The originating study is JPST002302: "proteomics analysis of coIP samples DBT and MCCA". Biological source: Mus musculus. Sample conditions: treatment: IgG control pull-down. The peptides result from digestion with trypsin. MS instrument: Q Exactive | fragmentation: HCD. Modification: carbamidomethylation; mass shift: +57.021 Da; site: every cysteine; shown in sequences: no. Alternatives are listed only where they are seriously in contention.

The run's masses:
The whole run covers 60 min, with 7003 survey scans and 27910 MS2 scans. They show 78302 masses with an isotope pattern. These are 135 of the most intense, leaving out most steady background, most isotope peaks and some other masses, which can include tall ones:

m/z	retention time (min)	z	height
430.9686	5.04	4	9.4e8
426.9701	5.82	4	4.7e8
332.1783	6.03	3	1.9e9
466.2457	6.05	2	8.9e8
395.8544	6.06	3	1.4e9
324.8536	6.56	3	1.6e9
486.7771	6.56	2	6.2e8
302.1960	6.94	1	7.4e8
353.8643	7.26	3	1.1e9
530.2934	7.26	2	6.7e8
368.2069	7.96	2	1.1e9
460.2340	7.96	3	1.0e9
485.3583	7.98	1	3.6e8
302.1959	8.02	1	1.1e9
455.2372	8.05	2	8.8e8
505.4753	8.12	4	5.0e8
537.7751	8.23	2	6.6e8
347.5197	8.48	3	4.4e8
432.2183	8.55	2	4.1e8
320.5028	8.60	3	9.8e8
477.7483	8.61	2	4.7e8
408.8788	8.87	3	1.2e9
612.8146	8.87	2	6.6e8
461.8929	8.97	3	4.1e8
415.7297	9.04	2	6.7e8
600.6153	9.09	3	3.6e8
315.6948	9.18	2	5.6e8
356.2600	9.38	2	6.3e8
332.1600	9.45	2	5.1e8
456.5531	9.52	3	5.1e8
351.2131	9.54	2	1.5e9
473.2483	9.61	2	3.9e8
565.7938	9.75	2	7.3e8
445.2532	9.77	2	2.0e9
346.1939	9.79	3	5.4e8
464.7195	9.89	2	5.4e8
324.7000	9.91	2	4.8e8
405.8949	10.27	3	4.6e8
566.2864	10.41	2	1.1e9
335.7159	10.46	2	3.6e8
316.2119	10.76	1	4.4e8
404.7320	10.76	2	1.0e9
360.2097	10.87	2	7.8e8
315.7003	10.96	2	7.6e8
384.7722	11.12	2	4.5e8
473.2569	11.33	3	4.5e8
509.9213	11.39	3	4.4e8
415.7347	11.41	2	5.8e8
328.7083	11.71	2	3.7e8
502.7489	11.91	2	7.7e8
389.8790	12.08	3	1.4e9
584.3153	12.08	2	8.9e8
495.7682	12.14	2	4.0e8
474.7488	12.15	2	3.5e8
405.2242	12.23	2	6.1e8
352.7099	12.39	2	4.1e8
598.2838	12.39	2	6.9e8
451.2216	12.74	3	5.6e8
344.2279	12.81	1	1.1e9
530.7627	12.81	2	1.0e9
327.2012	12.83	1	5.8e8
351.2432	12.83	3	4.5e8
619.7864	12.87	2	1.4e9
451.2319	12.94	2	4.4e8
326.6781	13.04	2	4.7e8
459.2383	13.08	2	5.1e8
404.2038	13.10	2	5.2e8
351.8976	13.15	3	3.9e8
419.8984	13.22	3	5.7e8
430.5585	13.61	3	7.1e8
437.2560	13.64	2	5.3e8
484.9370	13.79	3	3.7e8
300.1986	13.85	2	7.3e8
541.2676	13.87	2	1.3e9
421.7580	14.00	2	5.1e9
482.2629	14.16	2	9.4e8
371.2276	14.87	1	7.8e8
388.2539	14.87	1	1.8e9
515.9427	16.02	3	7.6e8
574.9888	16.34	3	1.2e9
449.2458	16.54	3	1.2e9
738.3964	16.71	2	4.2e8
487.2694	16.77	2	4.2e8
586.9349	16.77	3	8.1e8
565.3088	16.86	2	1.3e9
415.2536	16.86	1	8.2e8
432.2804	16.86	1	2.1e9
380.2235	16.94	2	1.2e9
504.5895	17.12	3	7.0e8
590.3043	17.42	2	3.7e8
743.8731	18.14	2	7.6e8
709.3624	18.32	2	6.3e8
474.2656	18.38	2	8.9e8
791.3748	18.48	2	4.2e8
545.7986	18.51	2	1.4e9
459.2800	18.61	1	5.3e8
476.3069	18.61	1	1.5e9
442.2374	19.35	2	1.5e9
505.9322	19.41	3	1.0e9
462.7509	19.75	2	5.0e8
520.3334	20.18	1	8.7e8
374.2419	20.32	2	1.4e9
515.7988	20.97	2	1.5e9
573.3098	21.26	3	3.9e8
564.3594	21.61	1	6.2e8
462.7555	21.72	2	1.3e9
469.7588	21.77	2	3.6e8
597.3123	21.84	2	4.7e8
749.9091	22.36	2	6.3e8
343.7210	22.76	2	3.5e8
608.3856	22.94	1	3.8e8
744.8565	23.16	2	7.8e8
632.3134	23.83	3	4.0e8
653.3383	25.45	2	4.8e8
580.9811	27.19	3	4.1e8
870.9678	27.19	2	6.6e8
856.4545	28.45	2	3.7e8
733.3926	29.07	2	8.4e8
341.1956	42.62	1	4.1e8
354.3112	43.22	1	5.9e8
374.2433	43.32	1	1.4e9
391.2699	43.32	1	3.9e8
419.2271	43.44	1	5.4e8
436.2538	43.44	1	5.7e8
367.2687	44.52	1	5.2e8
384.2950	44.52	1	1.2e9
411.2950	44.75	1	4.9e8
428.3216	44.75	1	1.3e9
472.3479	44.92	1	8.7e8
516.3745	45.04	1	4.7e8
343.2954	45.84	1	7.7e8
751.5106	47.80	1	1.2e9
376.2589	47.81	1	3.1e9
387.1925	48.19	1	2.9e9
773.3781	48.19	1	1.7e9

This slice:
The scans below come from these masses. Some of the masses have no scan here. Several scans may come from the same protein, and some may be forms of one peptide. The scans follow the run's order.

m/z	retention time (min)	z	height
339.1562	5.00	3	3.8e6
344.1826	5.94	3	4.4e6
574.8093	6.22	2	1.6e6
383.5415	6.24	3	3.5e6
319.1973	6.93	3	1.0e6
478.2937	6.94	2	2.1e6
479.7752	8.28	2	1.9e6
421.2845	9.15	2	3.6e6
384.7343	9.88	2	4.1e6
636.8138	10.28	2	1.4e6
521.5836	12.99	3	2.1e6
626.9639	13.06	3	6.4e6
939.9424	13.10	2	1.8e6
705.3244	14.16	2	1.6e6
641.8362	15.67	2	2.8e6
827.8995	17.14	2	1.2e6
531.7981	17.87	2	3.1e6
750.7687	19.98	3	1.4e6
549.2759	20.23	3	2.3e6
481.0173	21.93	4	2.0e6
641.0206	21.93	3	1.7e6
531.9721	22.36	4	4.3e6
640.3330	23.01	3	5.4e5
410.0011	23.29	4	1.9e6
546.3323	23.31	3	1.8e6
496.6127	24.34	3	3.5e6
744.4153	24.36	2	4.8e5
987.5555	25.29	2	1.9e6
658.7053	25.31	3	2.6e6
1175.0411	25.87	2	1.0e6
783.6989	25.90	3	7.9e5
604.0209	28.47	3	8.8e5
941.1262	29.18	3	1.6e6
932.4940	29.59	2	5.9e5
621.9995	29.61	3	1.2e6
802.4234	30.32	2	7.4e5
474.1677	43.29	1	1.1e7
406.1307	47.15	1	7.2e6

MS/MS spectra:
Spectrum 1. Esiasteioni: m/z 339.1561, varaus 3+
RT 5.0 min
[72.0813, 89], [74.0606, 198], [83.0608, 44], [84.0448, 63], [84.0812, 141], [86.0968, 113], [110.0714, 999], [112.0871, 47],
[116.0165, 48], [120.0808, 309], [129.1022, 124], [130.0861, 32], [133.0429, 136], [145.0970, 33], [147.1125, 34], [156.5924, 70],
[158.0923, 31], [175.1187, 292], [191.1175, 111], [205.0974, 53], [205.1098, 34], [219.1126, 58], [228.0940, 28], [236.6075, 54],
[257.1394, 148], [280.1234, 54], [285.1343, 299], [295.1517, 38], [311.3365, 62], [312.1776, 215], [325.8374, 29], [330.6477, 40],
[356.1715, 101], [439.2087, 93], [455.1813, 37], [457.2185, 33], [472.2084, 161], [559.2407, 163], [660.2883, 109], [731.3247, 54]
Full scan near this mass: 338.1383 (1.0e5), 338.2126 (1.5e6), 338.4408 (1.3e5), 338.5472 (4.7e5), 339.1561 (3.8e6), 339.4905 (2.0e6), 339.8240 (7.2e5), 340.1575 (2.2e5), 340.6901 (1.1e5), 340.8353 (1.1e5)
Ion assignments: Imm-H 110.0714; Imm-F 120.0808; b2 285.1343; y1 175.1187; y2 312.1776; Imm-T 74.0606; y4 559.2407; y3 472.2084; a2 257.1394; Imm-C(cam) 133.0429; FA-CO internal 191.1175; y5 660.2883; b3 356.1715; b4-H2O 439.2087; y2++ 156.5924; FA internal 219.1126; y6 731.3247; y4++ 280.1234; y3++ 236.6075; Imm-R-NH3 112.0871; y5++ 330.6477; y2-NH3 295.1517; y3-NH3 455.1813; b4 457.2185; y1-NH3 158.0923; y3-NH3++ 228.0940
Putative peptide: HFATSCHR - 0.99
From: Laminin subunit beta-2 (Lamb2, Q61292)

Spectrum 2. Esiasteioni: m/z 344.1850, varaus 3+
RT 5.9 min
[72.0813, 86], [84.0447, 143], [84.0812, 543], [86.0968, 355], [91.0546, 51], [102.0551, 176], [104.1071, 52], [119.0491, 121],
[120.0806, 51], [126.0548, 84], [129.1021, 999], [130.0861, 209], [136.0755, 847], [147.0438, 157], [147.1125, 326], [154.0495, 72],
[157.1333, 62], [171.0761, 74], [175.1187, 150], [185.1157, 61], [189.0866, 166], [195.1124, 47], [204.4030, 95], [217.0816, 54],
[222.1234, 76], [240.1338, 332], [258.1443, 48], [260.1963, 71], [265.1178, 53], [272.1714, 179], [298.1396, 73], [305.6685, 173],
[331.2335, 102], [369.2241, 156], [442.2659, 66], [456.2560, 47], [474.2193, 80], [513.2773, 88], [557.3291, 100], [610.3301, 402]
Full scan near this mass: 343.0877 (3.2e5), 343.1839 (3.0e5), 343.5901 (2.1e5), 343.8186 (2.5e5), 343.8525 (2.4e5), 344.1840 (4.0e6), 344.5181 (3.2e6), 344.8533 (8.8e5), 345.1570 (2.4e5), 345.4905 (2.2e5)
Ion assignments: y1-H2O 129.1021; Imm-K-NH3 84.0812; Imm-L/I 86.0968; y1 147.1125; y1-NH3 130.0861; Imm-E 102.0551; a2 189.0866; Imm-E-H2O 84.0447; y3 331.2335; y5 557.3291; b4 474.2193; PEA internal 298.1396; y2 260.1963; y4-H2O 442.2659; b2 217.0816
Putative peptide: SEKEPEAIK - 0.99
From: Titin (Ttn, A2ASS6)

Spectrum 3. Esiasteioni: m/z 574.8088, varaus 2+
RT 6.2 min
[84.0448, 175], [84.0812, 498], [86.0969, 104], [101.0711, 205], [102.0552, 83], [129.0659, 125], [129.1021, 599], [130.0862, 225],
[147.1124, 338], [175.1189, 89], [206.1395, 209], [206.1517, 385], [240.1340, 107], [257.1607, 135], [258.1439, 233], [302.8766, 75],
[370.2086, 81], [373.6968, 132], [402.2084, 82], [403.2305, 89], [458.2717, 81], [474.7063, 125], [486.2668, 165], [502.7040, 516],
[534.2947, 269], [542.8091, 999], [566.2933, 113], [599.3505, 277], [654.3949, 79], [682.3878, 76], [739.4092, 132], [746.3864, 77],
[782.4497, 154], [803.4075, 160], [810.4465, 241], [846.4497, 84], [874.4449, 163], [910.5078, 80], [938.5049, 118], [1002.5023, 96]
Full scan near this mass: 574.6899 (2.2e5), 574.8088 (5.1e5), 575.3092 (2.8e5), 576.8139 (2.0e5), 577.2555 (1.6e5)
Ion assignments: parent-CH4SO++ 542.8091; y1-H2O 129.1021; Imm-K-NH3 84.0812; y1 147.1124; b5 599.3505; b8-CH4SO 810.4465; y2-NH3 258.1439; y1-NH3 130.0862; Imm-Q 101.0711; Imm-E-H2O 84.0448; b4 486.2668; b8 874.4449; b7 803.4075; y2-H2O 257.1607; b6++ 373.6968; b7-CH4SO 739.4092; b9-CH4SO 938.5049; parent-NH3++ 566.2933; Imm-L/I 86.0969; b9 1002.5023; y4 403.2305; a8 846.4497; Imm-E 102.0552; b7++ 402.2084; a4 458.2717; b6 746.3864; b6-CH4SO 682.3878
Putative peptide: RTEVLM(ox)GAQK - 0.99
From: Laminin subunit beta-2 (Lamb2, Q61292)

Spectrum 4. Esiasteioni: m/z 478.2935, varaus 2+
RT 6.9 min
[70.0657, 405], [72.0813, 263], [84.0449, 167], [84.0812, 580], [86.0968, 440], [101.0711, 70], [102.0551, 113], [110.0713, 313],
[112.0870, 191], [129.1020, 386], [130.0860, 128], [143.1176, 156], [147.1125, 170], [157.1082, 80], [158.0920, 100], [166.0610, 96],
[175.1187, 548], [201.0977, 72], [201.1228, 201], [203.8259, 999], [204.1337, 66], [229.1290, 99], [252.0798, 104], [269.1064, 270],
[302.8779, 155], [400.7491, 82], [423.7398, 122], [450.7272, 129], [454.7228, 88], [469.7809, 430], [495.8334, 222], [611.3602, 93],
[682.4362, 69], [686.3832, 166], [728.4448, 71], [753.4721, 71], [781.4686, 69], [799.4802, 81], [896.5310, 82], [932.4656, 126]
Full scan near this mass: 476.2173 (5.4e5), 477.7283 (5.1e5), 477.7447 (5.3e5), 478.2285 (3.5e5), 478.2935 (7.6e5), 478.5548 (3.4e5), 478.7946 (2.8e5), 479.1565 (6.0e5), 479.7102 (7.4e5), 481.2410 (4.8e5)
Ion assignments: y1 175.1187; Imm-L/I 86.0968; parent-NH3++ 469.7809; Imm-V 72.0813; Imm-R-NH3 112.0870; Imm-Q-NH3 84.0449; y1-NH3 158.0920; y2-NH3 229.1290; b6 611.3602; y8 799.4802; y1-H2O 157.1082; y7 728.4448; a8 753.4721; Imm-Q 101.0711; b8 781.4686
Putative peptide: RALQAAVAR - 0.99
From: Titin (Ttn, A2ASS6)

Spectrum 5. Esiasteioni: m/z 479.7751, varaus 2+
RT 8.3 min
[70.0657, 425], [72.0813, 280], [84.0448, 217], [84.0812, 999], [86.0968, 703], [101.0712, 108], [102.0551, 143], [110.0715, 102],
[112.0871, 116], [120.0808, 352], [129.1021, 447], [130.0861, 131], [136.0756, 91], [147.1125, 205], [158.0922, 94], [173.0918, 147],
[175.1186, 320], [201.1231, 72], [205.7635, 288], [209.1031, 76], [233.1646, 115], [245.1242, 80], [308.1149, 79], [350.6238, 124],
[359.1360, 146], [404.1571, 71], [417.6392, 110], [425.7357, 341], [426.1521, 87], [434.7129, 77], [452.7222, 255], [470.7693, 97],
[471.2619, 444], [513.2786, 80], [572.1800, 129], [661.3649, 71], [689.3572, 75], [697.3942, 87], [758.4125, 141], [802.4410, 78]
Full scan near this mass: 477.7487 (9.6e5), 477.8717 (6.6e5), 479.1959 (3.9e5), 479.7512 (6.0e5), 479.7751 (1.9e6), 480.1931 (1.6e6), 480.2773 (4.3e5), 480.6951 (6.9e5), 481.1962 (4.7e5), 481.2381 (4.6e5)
Ion assignments: Imm-L/I 86.0968; parent-NH3++ 471.2619; y1 175.1186; Imm-E-H2O 84.0448; Imm-E 102.0551; Imm-R-NH3 112.0871; parent-H2O++ 470.7693; y1-NH3 158.0922; b6 697.3942; y2-NH3 245.1242; b4 513.2786; y7 802.4410; y6 689.3572
Putative peptide: RLENLASR - 0.99
From: Unconventional myosin-XVIIIa (Myo18a, Q9JMH9)

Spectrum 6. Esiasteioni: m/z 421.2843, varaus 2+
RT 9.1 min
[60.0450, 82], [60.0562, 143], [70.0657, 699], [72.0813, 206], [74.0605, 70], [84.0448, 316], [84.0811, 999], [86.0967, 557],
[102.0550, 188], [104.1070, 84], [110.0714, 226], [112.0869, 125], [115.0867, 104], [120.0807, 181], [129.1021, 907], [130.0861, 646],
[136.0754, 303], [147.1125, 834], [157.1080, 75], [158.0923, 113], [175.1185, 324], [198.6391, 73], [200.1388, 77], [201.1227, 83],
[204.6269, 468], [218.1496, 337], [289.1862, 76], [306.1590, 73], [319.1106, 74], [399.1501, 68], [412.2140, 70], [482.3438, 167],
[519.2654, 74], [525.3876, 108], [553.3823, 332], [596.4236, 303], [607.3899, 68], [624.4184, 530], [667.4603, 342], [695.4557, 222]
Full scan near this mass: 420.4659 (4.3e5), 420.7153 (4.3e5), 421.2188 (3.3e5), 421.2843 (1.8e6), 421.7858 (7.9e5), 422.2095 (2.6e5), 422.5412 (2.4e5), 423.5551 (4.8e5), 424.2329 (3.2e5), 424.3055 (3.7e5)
Ion assignments: Imm-K-NH3 84.0811; y1-H2O 129.1021; y1 147.1125; y1-NH3 130.0861; Imm-L/I 86.0967; b6 624.4184; a7 667.4603; y2 218.1496; b5 553.3823; a6 596.4236; b7 695.4557; Imm-V 72.0813; b4 482.3438; Imm-R-NH3 112.0869; a5 525.3876; y2-NH3 201.1227; y2-H2O 200.1388; y3 289.1862; b6-NH3 607.3899
Putative peptide: RLVIAAAK - 0.95
From: Titin (Ttn, A2ASS6) (or a close relative)

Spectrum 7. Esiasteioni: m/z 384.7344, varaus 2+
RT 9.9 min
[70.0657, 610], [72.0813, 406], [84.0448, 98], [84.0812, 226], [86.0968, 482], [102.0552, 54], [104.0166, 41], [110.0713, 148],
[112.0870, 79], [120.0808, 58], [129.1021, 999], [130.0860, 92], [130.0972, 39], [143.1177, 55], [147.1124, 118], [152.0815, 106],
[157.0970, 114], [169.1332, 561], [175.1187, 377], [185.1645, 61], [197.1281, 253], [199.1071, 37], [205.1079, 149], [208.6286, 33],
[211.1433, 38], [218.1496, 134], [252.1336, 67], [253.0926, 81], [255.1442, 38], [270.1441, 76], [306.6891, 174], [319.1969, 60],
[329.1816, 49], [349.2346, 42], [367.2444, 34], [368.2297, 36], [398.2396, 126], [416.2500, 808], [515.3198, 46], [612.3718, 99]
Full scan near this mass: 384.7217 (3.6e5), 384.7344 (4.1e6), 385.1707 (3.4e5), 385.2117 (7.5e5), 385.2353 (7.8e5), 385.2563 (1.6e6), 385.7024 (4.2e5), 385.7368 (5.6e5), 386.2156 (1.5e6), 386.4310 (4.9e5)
Ion assignments: a2 129.1021; y4 416.2500; Imm-P 70.0657; VP-CO internal 169.1332; Imm-V 72.0813; VP internal 197.1281; Imm-K-NH3 84.0812; y6++ 306.6891; y2 218.1496; y4-H2O 398.2396; y1 147.1124; b2 157.0970; y6 612.3718; y1-NH3 130.0860; PTA internal 270.1441; PTA-H2O internal 252.1336; y3 319.1969; y5 515.3198; PT internal 199.1071; y4++ 208.6286
Putative peptide: GVPVPTAK - 0.99
From: Titin (Ttn, A2ASS6)

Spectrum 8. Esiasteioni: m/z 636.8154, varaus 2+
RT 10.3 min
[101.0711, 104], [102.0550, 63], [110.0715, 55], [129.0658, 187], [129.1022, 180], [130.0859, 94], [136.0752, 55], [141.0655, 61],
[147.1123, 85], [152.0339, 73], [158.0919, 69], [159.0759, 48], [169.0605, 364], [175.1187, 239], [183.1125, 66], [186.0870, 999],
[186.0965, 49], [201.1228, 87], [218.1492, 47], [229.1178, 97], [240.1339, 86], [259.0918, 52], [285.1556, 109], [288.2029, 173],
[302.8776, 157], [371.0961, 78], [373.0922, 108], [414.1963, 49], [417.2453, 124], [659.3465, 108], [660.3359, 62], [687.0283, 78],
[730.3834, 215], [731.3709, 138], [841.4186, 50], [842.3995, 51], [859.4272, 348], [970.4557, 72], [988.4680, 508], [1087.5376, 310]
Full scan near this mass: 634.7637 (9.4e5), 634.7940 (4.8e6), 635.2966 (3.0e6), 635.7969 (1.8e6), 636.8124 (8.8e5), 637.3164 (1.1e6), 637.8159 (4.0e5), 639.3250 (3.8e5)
Ion assignments: b2 186.0870; y8 988.4680; b2-NH3 169.0605; y7 859.4272; y9 1087.5376; y1 175.1187; y6 730.3834; y2 288.2029; y3 417.2453; b3 285.1556; y5 659.3465; Imm-Q 101.0711; VE internal 229.1178; VE-CO internal 201.1228; y8-H2O 970.4557; a2 158.0919; Imm-E 102.0550; EQ(deam) internal 259.0918; y7-NH3 842.3995; y7-H2O 841.4186; b4 414.1963
Putative peptide: GQVEQ(deam)ANQELR - 0.50 / GQVEQANQ(deam)ELR - 0.30 / GQVEQAN(deam)QELR - 0.15
The site of the modification is ambiguous.
From: Laminin subunit beta-2 (Lamb2, Q61292)

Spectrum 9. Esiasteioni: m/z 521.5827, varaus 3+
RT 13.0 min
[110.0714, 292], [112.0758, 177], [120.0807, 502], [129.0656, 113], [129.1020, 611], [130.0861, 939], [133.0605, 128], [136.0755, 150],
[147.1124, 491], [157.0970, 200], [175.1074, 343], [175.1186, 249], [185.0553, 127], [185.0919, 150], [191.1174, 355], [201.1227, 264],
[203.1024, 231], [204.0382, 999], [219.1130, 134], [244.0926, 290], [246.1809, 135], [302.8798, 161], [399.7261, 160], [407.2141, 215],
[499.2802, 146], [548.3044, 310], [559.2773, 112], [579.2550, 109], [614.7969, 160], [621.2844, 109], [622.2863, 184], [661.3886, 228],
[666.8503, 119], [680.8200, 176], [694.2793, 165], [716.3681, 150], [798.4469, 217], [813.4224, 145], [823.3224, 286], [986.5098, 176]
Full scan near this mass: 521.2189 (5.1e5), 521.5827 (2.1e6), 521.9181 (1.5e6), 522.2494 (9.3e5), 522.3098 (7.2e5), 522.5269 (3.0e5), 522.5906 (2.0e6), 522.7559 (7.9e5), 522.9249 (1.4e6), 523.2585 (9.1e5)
Ion assignments: y1-NH3 130.0861; y1-H2O 129.1020; y1 147.1124; a2 175.1074; y5 548.3044; Imm-H 110.0714; DQ internal 244.0926; IS internal 201.1227; b2 203.1024; y6 661.3886; y7 798.4469; y12++ 680.8200; y9 986.5098; y7++ 399.7261; y11-NH3++ 614.7969; b2-H2O 185.0919; y2 246.1809; y10++ 559.2773
Putative peptide: TTDQMGMHISSQVK - 0.99
From: Titin (Ttn, A2ASS6)

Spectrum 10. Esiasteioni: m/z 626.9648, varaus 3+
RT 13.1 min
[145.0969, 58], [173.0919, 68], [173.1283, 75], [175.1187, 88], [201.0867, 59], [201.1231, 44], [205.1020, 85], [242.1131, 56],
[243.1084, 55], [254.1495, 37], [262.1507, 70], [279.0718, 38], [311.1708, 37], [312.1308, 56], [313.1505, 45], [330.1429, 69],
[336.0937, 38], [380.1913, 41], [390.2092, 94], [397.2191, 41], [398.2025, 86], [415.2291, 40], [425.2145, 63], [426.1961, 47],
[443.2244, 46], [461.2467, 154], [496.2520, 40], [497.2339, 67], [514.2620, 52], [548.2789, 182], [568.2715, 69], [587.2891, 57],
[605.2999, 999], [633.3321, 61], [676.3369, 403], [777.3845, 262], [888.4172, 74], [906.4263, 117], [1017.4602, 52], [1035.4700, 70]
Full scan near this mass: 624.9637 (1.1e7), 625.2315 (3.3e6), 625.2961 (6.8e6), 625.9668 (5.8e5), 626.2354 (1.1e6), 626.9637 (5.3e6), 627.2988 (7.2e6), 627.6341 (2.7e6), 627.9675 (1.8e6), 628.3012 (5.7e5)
Ion assignments: y6 605.2999; y7 676.3369; y8 777.3845; y5 548.2789; y4 461.2467; y9 906.4263; y3 390.2092; y1 175.1187; SL-CO internal 173.1283; y9-H2O 888.4172; y2 262.1507; y10 1035.4700; b7-NH3 568.2715; b4 330.1429; TA internal 173.0919; b6-NH3 497.2339; b5-H2O 425.2145; AE internal 201.0867; TA-CO internal 145.0969; y6-H2O 587.2891; b4-H2O 312.1308; b3 243.1084; b6 514.2620; y10-H2O 1017.4602; b5-NH3 426.1961; b5 443.2244; SL internal 201.1231; y8-H2O++ 380.1913; b6-H2O 496.2520; a5 415.2291
Putative peptide: AGNSLAASTAEETAGSAQSR - 0.99
From: Laminin subunit beta-2 (Lamb2, Q61292)

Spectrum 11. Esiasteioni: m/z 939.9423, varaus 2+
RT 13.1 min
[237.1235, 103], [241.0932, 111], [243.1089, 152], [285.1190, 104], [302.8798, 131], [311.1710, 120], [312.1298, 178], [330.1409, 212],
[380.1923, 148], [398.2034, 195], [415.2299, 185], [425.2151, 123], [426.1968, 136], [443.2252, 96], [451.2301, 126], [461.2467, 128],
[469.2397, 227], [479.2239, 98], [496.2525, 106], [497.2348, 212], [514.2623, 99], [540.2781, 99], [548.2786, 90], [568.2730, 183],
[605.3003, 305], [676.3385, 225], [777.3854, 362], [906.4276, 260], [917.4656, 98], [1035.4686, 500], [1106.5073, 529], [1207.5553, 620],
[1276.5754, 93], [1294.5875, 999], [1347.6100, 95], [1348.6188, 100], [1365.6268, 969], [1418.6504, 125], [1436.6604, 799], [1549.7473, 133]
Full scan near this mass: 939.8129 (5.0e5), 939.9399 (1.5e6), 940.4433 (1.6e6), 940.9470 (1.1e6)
Same neutral mass as scan 10, at another charge and at about the same time. Recurring here: that scan's b6, y4, y5, y6, y7, y8, y9 and y10.
Ion assignments: y13 1294.5875; y14 1365.6268; y15 1436.6604; y12 1207.5553; y11 1106.5073; y10 1035.4686; y8 777.3854; y6 605.3003; y9 906.4276; y7 676.3385; b4 330.1409; b6-NH3 497.2348; a5 415.2299; b7-NH3 568.2730; b4-H2O 312.1298; b3 243.1089; b5-NH3 426.1968; y16 1549.7473; y4 461.2467; b16 1418.6504; b5-H2O 425.2151; b6-H2O 496.2525; y14-H2O 13C 1348.6188; b6 514.2623; b5 443.2252; y14-H2O 1347.6100; y13-H2O 1276.5754; y5 548.2786
Putative peptide: AGNSLAASTAEETAGSAQSR - 0.99
From: Laminin subunit beta-2 (Lamb2, Q61292)

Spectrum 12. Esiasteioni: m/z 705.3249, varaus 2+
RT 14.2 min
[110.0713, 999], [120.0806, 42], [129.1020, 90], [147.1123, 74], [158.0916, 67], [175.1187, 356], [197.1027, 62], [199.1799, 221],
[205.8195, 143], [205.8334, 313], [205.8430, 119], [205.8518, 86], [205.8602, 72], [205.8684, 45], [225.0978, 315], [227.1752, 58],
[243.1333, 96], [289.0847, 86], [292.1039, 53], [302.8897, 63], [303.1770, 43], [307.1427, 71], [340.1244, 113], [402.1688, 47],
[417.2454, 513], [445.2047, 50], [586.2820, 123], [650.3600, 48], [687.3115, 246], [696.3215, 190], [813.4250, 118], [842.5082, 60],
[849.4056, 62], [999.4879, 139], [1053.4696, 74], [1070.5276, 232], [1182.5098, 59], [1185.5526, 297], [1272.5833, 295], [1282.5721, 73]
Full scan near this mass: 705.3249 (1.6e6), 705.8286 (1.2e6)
Ion assignments: Imm-H 110.0713; y1 175.1187; b2 225.0978; y11 1185.5526; y12 1272.5833; y10 1070.5276; parent-H2O++ 696.3215; y9 999.4879; y7 813.4250; b3 340.1244; y1-NH3 158.0916; a2 197.1027; y6 650.3600; y3 303.1770; Imm-F 120.0806
Putative peptide: HSDAGEYTFVAGR - 0.99
From: Titin (Ttn, A2ASS6)

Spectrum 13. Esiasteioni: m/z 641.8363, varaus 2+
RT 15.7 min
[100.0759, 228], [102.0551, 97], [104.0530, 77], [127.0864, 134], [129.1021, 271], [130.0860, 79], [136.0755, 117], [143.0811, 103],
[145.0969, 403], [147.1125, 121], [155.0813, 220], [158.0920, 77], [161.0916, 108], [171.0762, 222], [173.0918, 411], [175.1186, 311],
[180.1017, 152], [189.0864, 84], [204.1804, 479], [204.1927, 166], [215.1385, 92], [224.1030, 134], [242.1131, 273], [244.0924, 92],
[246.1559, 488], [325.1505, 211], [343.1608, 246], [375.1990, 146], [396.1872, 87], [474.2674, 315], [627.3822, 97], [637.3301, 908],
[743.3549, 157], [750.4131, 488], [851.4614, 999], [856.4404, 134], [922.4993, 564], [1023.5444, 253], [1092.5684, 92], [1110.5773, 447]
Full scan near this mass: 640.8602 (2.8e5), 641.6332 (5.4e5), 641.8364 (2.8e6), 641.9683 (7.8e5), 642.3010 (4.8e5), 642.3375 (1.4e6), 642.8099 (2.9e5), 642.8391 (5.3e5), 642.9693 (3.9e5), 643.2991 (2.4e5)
Ion assignments: y7 851.4614; y5 637.3301; y8 922.4993; y6 750.4131; y2 246.1559; y10 1110.5773; b2 173.0918; a2 145.0969; y4 474.2674; y1 175.1186; b3-H2O 242.1131; y9 1023.5444; b4-H2O 343.1608; TS-H2O internal 171.0762; b2-H2O 155.0813; y3 375.1990; Imm-Y 136.0755; TS-CO internal 161.0916; Imm-E 102.0551; y10-H2O 1092.5684; TL internal 215.1385; TS internal 189.0864; y1-NH3 158.0920
Putative peptide: ATSTATLYVEAR - 0.99
From: Titin (Ttn, A2ASS6)

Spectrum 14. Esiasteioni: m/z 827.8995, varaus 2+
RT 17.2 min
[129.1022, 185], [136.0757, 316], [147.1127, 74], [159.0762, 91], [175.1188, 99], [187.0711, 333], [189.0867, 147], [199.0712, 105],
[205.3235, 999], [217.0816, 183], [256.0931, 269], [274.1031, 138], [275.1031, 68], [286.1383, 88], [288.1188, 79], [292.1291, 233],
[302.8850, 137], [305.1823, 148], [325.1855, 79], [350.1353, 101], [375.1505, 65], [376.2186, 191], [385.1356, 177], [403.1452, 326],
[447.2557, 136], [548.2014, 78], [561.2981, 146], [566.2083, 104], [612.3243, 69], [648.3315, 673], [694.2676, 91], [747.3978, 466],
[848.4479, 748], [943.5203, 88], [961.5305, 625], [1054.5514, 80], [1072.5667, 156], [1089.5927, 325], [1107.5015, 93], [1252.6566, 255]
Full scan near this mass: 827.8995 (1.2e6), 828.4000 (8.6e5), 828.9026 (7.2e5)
Ion assignments: y9 848.4479; y7 648.3315; y10 961.5305; y8 747.3978; GE internal 187.0711; b4 403.1452; y11 1089.5927; Imm-Y 136.0757; b3-H2O 256.0931; y12 1252.6566; YQ internal 292.1291; y4 376.2186; y1-H2O 129.1022; b2 217.0816; b4-H2O 385.1356; y11-NH3 1072.5667; y3 305.1823; a2 189.0867; y6 561.2981; b3 274.1031; y5 447.2557; b2-H2O 199.0712; b5 566.2083; GEY internal 350.1353; b6 694.2676; TG internal 159.0762; y10-H2O 943.5203; TGE internal 288.1188; b5-H2O 548.2014; y1 147.1127; a4 375.1505
Putative peptide: DTGEYQLTVSNAAGTK - 0.99
From: Titin (Ttn, A2ASS6)

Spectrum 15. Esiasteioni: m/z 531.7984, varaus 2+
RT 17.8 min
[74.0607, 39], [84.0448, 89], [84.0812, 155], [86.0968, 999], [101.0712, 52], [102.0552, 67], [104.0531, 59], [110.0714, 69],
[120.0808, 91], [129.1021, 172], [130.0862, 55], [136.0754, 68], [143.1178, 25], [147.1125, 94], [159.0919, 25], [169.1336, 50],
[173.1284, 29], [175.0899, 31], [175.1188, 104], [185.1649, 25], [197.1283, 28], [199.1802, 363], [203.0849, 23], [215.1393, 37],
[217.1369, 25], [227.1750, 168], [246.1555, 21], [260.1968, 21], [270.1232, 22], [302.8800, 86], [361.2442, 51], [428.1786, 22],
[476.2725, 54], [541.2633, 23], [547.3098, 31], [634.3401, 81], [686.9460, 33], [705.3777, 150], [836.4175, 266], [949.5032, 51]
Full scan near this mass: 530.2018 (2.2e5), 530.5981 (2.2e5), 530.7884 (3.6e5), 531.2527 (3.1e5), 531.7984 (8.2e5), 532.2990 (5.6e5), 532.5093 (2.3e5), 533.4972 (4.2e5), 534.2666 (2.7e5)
Ion assignments: Imm-L/I 86.0968; a2 199.1802; y8 836.4175; y1-H2O 129.1021; b2 227.1750; Imm-K-NH3 84.0812; y7 705.3777; y1 147.1125; y6 634.3401; Imm-M 104.0531; y1-NH3 130.0862; y4 476.2725; y9 949.5032; y3 361.2442; Imm-T 74.0607; TL internal 215.1393; y5 547.3098; MA-CO internal 175.0899; TL-H2O internal 197.1283; MA internal 203.0849; y2 260.1968
Putative peptide: ILMASADTLK - 0.99
From: Titin (Ttn, A2ASS6)

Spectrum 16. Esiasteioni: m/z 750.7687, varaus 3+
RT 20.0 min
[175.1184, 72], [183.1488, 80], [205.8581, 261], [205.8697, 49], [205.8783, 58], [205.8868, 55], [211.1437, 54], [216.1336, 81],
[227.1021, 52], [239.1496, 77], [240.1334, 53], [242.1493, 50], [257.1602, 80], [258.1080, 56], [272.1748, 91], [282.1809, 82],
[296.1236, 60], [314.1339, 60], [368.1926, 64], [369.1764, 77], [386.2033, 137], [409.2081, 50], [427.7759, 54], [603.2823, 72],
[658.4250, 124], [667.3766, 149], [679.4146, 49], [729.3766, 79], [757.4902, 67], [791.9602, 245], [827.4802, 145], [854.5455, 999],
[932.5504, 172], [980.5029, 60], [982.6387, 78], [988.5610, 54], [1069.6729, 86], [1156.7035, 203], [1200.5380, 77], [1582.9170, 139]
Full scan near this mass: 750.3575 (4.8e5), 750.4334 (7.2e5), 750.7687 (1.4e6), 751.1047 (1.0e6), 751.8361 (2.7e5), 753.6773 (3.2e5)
Ion assignments: y8 854.5455; y15++ 791.9602; y11 1156.7035; y18++ 932.5504; b6 667.3766; y16++ 827.4802; y15 1582.9170; b3 386.2033; y6 658.4250; y10 1069.6729; PIA internal 282.1809; SK internal 216.1336; PI-CO internal 183.1488; b2 257.1602; y9 982.6387; b3-NH3 369.1764; b2-H2O 239.1496; y1 175.1184; y7 757.4902; b3-H2O 368.1926; b9 980.5029; PES-H2O internal 296.1236; PES internal 314.1339; QE internal 258.1080; y8++ 427.7759; PI internal 211.1437; y19-NH3++ 988.5610; b2-NH3 240.1334; EP internal 227.1021
Putative peptide: KQEPIAPESISSKPVIVTGLR with an M+1 precursor - 0.90
From: Titin (Ttn, A2ASS6)

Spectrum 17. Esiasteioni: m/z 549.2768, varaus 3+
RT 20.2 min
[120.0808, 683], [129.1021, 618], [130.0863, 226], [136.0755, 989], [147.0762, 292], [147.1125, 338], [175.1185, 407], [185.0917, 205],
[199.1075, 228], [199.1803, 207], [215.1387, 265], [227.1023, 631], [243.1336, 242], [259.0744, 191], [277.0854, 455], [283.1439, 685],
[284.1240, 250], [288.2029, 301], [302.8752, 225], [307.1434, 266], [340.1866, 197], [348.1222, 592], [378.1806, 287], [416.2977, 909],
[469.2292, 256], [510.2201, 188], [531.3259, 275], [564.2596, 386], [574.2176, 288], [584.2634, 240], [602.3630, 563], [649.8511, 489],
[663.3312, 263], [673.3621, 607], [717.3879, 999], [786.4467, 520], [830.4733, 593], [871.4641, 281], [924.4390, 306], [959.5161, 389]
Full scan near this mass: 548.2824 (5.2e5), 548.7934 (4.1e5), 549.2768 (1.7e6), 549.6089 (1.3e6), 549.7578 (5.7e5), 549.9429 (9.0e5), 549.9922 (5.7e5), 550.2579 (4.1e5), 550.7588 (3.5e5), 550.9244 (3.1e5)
Ion assignments: y6 717.3879; y3 416.2977; y1-H2O 129.1021; y7 830.4733; b3 348.1222; y5 602.3630; y11++ 649.8511; b2 277.0854; y8 959.5161; y1 147.1125; b5 574.2176; y4 531.3259; PEIE internal 469.2292; b3-CH4SO 284.1240; y1-NH3 130.0863; PEI internal 340.1866; b2-H2O 259.0744; b5-CH4SO 510.2201
Putative peptide: M(ox)EAPEIELDADLRK - 0.99
From: Titin (Ttn, A2ASS6)
Probable second peptide in the scan: SSGGFVWACK (2+, m/z 549.75): y2 307.1434; y3 378.1806; y4 564.2596; y5 663.3312; y8 924.4390

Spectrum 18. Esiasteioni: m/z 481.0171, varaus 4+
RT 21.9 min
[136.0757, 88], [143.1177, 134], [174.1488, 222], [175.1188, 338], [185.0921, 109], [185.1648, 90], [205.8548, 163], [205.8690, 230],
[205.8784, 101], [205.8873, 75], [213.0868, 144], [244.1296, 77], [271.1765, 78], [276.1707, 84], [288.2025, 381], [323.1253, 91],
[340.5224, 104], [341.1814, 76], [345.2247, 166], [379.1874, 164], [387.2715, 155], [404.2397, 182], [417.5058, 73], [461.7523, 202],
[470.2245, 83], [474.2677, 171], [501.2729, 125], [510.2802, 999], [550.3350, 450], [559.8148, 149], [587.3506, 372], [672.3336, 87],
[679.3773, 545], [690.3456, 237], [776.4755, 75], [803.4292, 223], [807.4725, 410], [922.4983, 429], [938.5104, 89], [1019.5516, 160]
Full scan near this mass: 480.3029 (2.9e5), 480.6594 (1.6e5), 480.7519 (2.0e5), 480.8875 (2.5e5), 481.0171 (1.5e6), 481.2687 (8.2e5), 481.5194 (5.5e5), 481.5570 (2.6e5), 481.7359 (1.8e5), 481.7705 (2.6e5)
Ion assignments: y8++ 510.2802; y5 679.3773; y4 550.3350; y7 922.4983; y6 807.4725; y2 288.2025; y1 175.1188; b6 690.3456; b7 803.4292; y7++ 461.7523; y6++ 404.2397; y8 1019.5516; y3 387.2715; y9++ 559.8148; PD internal 213.0868; y8-H2O++ 501.2729; PD-CO internal 185.0921; y8+++ 340.5224; Imm-Y 136.0757; b6-H2O 672.3336; b2 276.1707; PDKE internal 470.2245; y2-NH3 271.1765; b4-NH3++ 244.1296; PDK internal 341.1814
Putative peptide: FKVEEGIVPDKEYVLR - 0.99
From: Titin (Ttn, A2ASS6)

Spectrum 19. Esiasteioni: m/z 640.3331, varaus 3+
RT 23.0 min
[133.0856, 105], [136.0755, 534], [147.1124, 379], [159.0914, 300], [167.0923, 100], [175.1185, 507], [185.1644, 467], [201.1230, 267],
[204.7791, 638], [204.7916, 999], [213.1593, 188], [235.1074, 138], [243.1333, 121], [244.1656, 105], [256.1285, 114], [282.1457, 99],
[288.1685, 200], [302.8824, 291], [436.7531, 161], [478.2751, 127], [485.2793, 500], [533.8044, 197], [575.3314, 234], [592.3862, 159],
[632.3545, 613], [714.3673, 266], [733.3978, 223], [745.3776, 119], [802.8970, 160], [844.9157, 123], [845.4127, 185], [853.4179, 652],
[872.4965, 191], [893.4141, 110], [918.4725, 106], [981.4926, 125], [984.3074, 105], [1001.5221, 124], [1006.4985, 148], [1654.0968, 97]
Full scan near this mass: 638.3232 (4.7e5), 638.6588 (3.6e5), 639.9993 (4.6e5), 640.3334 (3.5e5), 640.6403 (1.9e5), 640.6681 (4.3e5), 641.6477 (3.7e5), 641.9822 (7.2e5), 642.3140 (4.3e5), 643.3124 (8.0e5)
Ion assignments: y15++ 853.4179; y6 632.3545; y1 175.1185; a2 185.1644; Imm-W 159.0914; VT internal 201.1230; b6 714.3673; y5 575.3314; y7 733.3978; y5++ 288.1685; b2 213.1593; y15-NH3++ 13C 845.4127; y14++ 802.8970; y9 1006.4985; y4 478.2751; b9-H2O 981.4926; y15-NH3++ 844.9157; y13++ 745.3776; TGP internal 256.1285
Putative peptide: LVTN(deam)RETPSWTGPGFVR with an M+1 precursor - 0.90
From: Laminin subunit beta-2 (Lamb2, Q61292)

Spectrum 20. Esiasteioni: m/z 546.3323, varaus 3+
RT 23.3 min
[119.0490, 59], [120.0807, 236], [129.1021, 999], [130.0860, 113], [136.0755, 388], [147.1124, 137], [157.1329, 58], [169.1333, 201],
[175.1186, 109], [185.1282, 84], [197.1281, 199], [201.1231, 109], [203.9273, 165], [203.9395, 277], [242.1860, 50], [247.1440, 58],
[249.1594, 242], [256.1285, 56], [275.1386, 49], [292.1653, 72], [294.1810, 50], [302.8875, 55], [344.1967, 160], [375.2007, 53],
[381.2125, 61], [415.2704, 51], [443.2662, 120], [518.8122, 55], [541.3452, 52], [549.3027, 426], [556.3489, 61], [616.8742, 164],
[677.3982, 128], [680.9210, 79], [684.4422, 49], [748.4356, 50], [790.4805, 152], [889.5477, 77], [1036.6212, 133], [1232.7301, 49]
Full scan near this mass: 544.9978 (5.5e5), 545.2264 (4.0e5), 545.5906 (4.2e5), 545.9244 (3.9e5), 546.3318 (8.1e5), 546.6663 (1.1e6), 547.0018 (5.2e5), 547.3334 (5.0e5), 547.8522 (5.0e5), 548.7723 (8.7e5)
Ion assignments: y1-H2O 129.1021; y5 549.3027; Imm-Y 136.0755; a2 249.1594; Imm-F 120.0807; PV-CO internal 169.1333; PV internal 197.1281; y11++ 616.8742; PVF internal 344.1967; y7 790.4805; y1 147.1124; y9 1036.6212; y6 677.3982; PVFV internal 443.2662; y1-NH3 130.0860; y12++ 680.9210; y8 889.5477; YK internal 292.1653; PVFVL internal 556.3489; y3 381.2125; VF internal 247.1440; PAS internal 256.1285; y9++ 518.8122; LK internal 242.1860; b6 748.4356; y2 294.1810; PVFVLK internal 684.4422; y11 1232.7301
Putative peptide: LYKPVFVLKPASFK - 0.99
From: Titin (Ttn, A2ASS6)

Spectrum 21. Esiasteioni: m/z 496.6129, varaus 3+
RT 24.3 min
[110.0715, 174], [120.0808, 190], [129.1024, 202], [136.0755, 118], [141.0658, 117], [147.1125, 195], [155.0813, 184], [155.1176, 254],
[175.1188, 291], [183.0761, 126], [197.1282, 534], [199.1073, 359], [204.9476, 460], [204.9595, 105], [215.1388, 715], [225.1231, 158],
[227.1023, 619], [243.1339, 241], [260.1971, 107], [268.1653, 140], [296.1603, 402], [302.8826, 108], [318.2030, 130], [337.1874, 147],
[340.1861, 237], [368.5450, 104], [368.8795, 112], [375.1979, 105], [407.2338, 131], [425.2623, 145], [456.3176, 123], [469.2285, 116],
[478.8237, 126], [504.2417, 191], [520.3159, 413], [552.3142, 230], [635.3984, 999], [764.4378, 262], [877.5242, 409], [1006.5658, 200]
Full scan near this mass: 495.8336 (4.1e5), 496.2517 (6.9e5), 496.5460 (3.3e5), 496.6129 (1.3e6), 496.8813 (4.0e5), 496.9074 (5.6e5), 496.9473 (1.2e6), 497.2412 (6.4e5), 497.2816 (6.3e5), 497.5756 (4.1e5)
Ion assignments: y5 635.3984; a2 215.1388; PE internal 227.1023; y7 877.5242; b3-H2O 296.1603; PE-CO internal 199.1073; y1 175.1188; y6 764.4378; b2 243.1339; PEL internal 340.1861; y9++ 552.3142; y8 1006.5658; Imm-H 110.0715; b2-H2O 225.1231; y3 425.2623; y5++ 318.2030; PELE internal 469.2285
Putative peptide: EIAAPELEPLHLR - 0.99
From: Titin (Ttn, A2ASS6)

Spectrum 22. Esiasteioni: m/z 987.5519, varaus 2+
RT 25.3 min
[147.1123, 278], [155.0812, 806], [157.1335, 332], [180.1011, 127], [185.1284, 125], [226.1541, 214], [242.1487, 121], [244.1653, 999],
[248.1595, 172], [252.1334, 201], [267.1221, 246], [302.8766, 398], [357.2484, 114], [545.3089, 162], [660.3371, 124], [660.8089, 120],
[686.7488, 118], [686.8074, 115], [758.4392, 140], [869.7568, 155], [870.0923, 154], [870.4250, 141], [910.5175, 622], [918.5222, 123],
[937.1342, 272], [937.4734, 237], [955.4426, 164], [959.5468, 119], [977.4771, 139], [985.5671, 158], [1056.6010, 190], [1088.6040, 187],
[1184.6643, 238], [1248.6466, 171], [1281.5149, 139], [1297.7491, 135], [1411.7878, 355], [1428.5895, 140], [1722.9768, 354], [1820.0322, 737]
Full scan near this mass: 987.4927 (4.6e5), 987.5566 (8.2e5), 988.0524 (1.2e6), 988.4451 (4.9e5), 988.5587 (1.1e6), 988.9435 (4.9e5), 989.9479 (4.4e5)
Ion assignments: y2 244.1653; b2 155.0812; y17 1820.0322; y17++ 910.5175; y13 1411.7878; y16 1722.9768; y1 147.1123; y11 1184.6643; y2-H2O 226.1541; b3 252.1334; y10 1056.6010; b11 1088.6040; b6-H2O 545.3089; y9 985.5671; y7 758.4392; y12 1297.7491; b7-NH3 660.3371; LQ internal 242.1487; y3 357.2484
Putative peptide: GPPPTLNLQAVQAQTTLPK - 0.99
From: Titin (Ttn, A2ASS6)

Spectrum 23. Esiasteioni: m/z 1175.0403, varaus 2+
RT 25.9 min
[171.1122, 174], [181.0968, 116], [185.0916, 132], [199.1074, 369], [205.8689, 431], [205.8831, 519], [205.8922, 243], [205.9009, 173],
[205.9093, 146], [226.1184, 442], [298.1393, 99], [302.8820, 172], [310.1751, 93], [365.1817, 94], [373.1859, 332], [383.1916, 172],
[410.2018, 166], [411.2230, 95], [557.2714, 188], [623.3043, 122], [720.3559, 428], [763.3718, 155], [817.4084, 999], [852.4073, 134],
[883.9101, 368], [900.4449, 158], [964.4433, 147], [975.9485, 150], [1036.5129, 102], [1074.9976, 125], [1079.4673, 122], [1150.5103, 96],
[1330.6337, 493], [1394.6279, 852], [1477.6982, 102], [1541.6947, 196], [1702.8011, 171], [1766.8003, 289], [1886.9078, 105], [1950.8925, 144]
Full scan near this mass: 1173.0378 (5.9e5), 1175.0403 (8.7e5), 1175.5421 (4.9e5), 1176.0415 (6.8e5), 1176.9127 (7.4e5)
Ion assignments: y7 817.4084; y12 1394.6279; y12-CH4SO 1330.6337; PQ internal 226.1184; y6 720.3559; PT internal 199.1074; y15++ 883.9101; PQF internal 373.1859; y15 1766.8003; y13 1541.6947; PSPQF internal 557.2714; PT-CO internal 171.1122; PTPS internal 383.1916; y15-CH4SO 1702.8011; PSPQ internal 410.2018; y8-CH4SO 900.4449; y17++ 975.9485; y8 964.4433; y17 1950.8925; PS internal 185.0916; y19++ 1074.9976; y5 623.3043; y9 1079.4673; PT-H2O internal 181.0968; y13-CH4SO 1477.6982; b3 298.1393; y10 1150.5103; y3 411.2230; y2 310.1751
Putative peptide: AEPTPSPQFPFADM(ox)PPPDTYK - 0.99
From: Titin (Ttn, A2ASS6)

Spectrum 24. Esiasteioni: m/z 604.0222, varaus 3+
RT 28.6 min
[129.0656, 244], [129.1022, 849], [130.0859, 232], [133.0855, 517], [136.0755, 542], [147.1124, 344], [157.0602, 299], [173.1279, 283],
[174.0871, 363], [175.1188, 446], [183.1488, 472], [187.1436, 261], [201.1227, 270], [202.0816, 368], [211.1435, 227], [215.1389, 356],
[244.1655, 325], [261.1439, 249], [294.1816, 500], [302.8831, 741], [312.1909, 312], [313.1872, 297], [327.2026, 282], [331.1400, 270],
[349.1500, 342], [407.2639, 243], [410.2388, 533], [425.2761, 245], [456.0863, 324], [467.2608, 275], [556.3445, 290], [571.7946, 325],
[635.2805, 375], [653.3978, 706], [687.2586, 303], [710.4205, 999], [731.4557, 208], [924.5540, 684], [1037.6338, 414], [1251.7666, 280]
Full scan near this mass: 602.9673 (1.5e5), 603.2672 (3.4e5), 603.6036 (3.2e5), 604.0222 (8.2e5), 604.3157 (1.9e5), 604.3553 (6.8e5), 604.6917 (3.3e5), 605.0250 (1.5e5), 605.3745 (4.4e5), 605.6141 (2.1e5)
Ion assignments: y7 710.4205; y1-H2O 129.1022; y6 653.3978; y9 924.5540; PPSK internal 410.2388; PIT-H2O internal 294.1816; y10 1037.6338; b2 202.0816; a2 174.0871; y1 147.1124; b3 349.1500; y2 244.1655; PIT internal 312.1909; PSK internal 313.1872; y5 556.3445; y6++ 327.2026; y12 1251.7666; b3-H2O 331.1400; PITI internal 425.2761; y1-NH3 130.0859; y14++ 731.4557
Putative peptide: NSFPITIITLGPPSKPK - 0.99
From: Titin (Ttn, A2ASS6)

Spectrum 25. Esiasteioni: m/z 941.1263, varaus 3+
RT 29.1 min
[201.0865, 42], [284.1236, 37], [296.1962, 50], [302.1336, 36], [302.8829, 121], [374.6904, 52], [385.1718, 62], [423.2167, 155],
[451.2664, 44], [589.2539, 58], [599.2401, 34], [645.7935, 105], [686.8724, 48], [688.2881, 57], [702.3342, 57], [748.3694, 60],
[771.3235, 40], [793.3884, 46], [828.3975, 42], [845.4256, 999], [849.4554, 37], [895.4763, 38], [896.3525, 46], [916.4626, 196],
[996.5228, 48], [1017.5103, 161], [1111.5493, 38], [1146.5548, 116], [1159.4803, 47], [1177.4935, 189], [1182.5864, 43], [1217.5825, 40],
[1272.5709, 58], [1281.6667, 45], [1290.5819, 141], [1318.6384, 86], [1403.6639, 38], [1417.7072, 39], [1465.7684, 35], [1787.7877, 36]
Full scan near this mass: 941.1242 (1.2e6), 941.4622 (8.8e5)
Ion assignments: y7 845.4256; y8 916.4626; b13 1177.4935; y9 1017.5103; y7++ 423.2167; b14 1290.5819; y10 1146.5548; y12 1318.6384; y6 748.3694; b14-H2O 1272.5709; b8 688.2881; y6++ 374.6904; b13-H2O 1159.4803; y7-NH3 828.3975; AE internal 201.0865; y11 1217.5825; b9-H2O 771.3235; y13 1417.7072; b15 1403.6639; TAE-H2O internal 284.1236; TAE internal 302.1336; b7-H2O 599.2401
Putative peptide: ATN(deam)GSGQATSTAELLVTAETAPPNFSQR with an M+1 precursor - 0.85 / ATNGSGQ(deam)ATSTAELLVTAETAPPNFSQR with an M+1 precursor - 0.05
From: Titin (Ttn, A2ASS6)

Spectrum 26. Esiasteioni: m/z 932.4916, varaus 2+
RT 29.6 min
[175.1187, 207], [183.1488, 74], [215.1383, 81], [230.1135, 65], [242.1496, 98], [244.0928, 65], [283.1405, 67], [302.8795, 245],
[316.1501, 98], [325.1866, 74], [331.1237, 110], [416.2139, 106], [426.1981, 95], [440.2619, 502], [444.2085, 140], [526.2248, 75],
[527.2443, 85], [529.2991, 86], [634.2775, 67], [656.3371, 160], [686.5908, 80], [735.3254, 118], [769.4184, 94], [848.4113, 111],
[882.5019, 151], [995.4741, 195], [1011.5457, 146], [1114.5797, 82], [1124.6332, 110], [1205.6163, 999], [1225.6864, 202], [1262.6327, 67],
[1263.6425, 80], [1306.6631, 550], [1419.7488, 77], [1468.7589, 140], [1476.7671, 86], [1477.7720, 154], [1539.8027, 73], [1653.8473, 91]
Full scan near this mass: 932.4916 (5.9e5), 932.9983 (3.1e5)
Ion assignments: y4 440.2619; y1 175.1187; y11 1225.6864; y6 656.3371; y8 882.5019; y9 1011.5457; y13 1468.7589; y10 1124.6332; y7 769.4184; y15 1653.8473; PNANE internal 526.2248; b3 325.1866; a2 183.1488; y14 1539.8027; PNA internal 283.1405
Putative peptide: LPNANETLELLSEPPAR - 0.99
From: Titin (Ttn, A2ASS6)
Probable second peptide in the scan: LSDAGITPLFLTSQEDR (2+, m/z 931.98): b3 316.1501; b5 444.2085; y5 634.2775; y6 735.3254; y7 848.4113; y8 995.4741; y10 1205.6163; y11 1306.6631; y12 1419.7488; y13 1476.7671

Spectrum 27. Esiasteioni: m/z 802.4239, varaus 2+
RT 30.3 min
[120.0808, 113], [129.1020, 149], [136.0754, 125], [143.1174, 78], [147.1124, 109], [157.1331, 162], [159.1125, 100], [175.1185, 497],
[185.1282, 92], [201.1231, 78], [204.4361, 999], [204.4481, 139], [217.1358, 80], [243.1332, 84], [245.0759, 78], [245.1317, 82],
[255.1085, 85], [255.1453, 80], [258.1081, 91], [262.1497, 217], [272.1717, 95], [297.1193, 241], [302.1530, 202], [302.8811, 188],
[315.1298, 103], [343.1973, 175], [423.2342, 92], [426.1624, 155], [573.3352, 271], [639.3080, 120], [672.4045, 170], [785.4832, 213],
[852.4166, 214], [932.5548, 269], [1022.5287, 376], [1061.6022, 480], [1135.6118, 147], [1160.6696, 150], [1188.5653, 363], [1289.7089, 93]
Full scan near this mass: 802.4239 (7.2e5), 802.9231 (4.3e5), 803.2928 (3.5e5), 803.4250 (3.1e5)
Ion assignments: y1 175.1185; y9 1061.6022; y5 573.3352; y8 932.5548; b3-H2O 297.1193; y7 785.4832; y6 672.4045; b4-H2O 426.1624; y10 1160.6696; Imm-F 120.0808; b3 315.1298; y2 272.1717; y11 1289.7089; y2-NH3 255.1453
Putative peptide: EGQEVEFLVTSLPR - 0.99
From: Laminin subunit beta-2 (Lamb2, Q61292)

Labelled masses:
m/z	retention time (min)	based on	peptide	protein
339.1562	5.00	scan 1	HFATSCHR	Lamb2
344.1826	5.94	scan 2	SEKEPEAIK	Ttn
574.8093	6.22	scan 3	RTEVLM(ox)GAQK	Lamb2
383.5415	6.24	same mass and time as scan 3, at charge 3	RTEVLM(ox)GAQK	Lamb2
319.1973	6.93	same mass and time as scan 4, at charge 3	RALQAAVAR	Ttn
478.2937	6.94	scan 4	RALQAAVAR	Ttn
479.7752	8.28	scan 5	RLENLASR	Myo18a
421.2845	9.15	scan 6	RLVIAAAK	Ttn (or a close relative)
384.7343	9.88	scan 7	GVPVPTAK	Ttn
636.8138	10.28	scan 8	GQVEQ(deam)ANQELR (site uncertain)	Lamb2
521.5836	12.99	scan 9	TTDQMGMHISSQVK	Ttn
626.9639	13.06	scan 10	AGNSLAASTAEETAGSAQSR	Lamb2
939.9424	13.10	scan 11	AGNSLAASTAEETAGSAQSR	Lamb2
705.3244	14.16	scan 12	HSDAGEYTFVAGR	Ttn
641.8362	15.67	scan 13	ATSTATLYVEAR	Ttn
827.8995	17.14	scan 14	DTGEYQLTVSNAAGTK	Ttn
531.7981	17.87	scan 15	ILMASADTLK	Ttn
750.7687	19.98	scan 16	KQEPIAPESISSKPVIVTGLR with an M+1 precursor	Ttn
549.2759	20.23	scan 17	M(ox)EAPEIELDADLRK	Ttn
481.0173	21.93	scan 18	FKVEEGIVPDKEYVLR	Ttn
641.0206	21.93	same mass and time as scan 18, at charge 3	FKVEEGIVPDKEYVLR	Ttn
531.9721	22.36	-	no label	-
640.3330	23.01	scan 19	LVTN(deam)RETPSWTGPGFVR with an M+1 precursor	Lamb2
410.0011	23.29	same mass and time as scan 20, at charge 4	LYKPVFVLKPASFK	Ttn
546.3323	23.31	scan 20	LYKPVFVLKPASFK	Ttn
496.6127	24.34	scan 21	EIAAPELEPLHLR	Ttn
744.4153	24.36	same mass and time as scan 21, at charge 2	EIAAPELEPLHLR	Ttn
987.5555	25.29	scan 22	GPPPTLNLQAVQAQTTLPK	Ttn
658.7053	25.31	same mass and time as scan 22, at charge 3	GPPPTLNLQAVQAQTTLPK	Ttn
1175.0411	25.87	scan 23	AEPTPSPQFPFADM(ox)PPPDTYK	Ttn
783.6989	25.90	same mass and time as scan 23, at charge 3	AEPTPSPQFPFADM(ox)PPPDTYK	Ttn
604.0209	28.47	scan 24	NSFPITIITLGPPSKPK	Ttn
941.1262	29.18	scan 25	ATN(deam)GSGQATSTAELLVTAETAPPNFSQR with an M+1 precursor	Ttn
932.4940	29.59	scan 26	LPNANETLELLSEPPAR	Ttn
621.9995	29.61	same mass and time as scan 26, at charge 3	LPNANETLELLSEPPAR	Ttn
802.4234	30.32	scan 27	EGQEVEFLVTSLPR	Lamb2
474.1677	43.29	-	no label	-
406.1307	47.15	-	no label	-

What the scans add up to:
- Scans 1, 3, 8, 10, 11, 19 and 27: 6 peptides of Laminin subunit beta-2 (Lamb2, Q61292). These scans cover residues 588-604, 607-620, 939-946, 1368-1377, 1504-1514 and 1676-1695 of its 1799 residues.
- Scans 2, 4, 6, 7, 9, 12, 13, 14, 15, 16, 17, 18, 20, 21, 22, 23, 24, 25 and 26: 19 peptides of Titin (Ttn, A2ASS6). These scans cover residues 82-109, 780-793, 874-894, 1460-1473, 1677-1689, 2681-2688, 3051-3062, 3218-3230, 3480-3496, 3829-3847, 3967-3976, 4023-4031, 4065-4073, 16133-16148, 19325-19332, 19366-19381, 26891-26904, 29434-29450 and 34628-34648 of its 35213 residues. 1 of the peptides could also come from a close relative.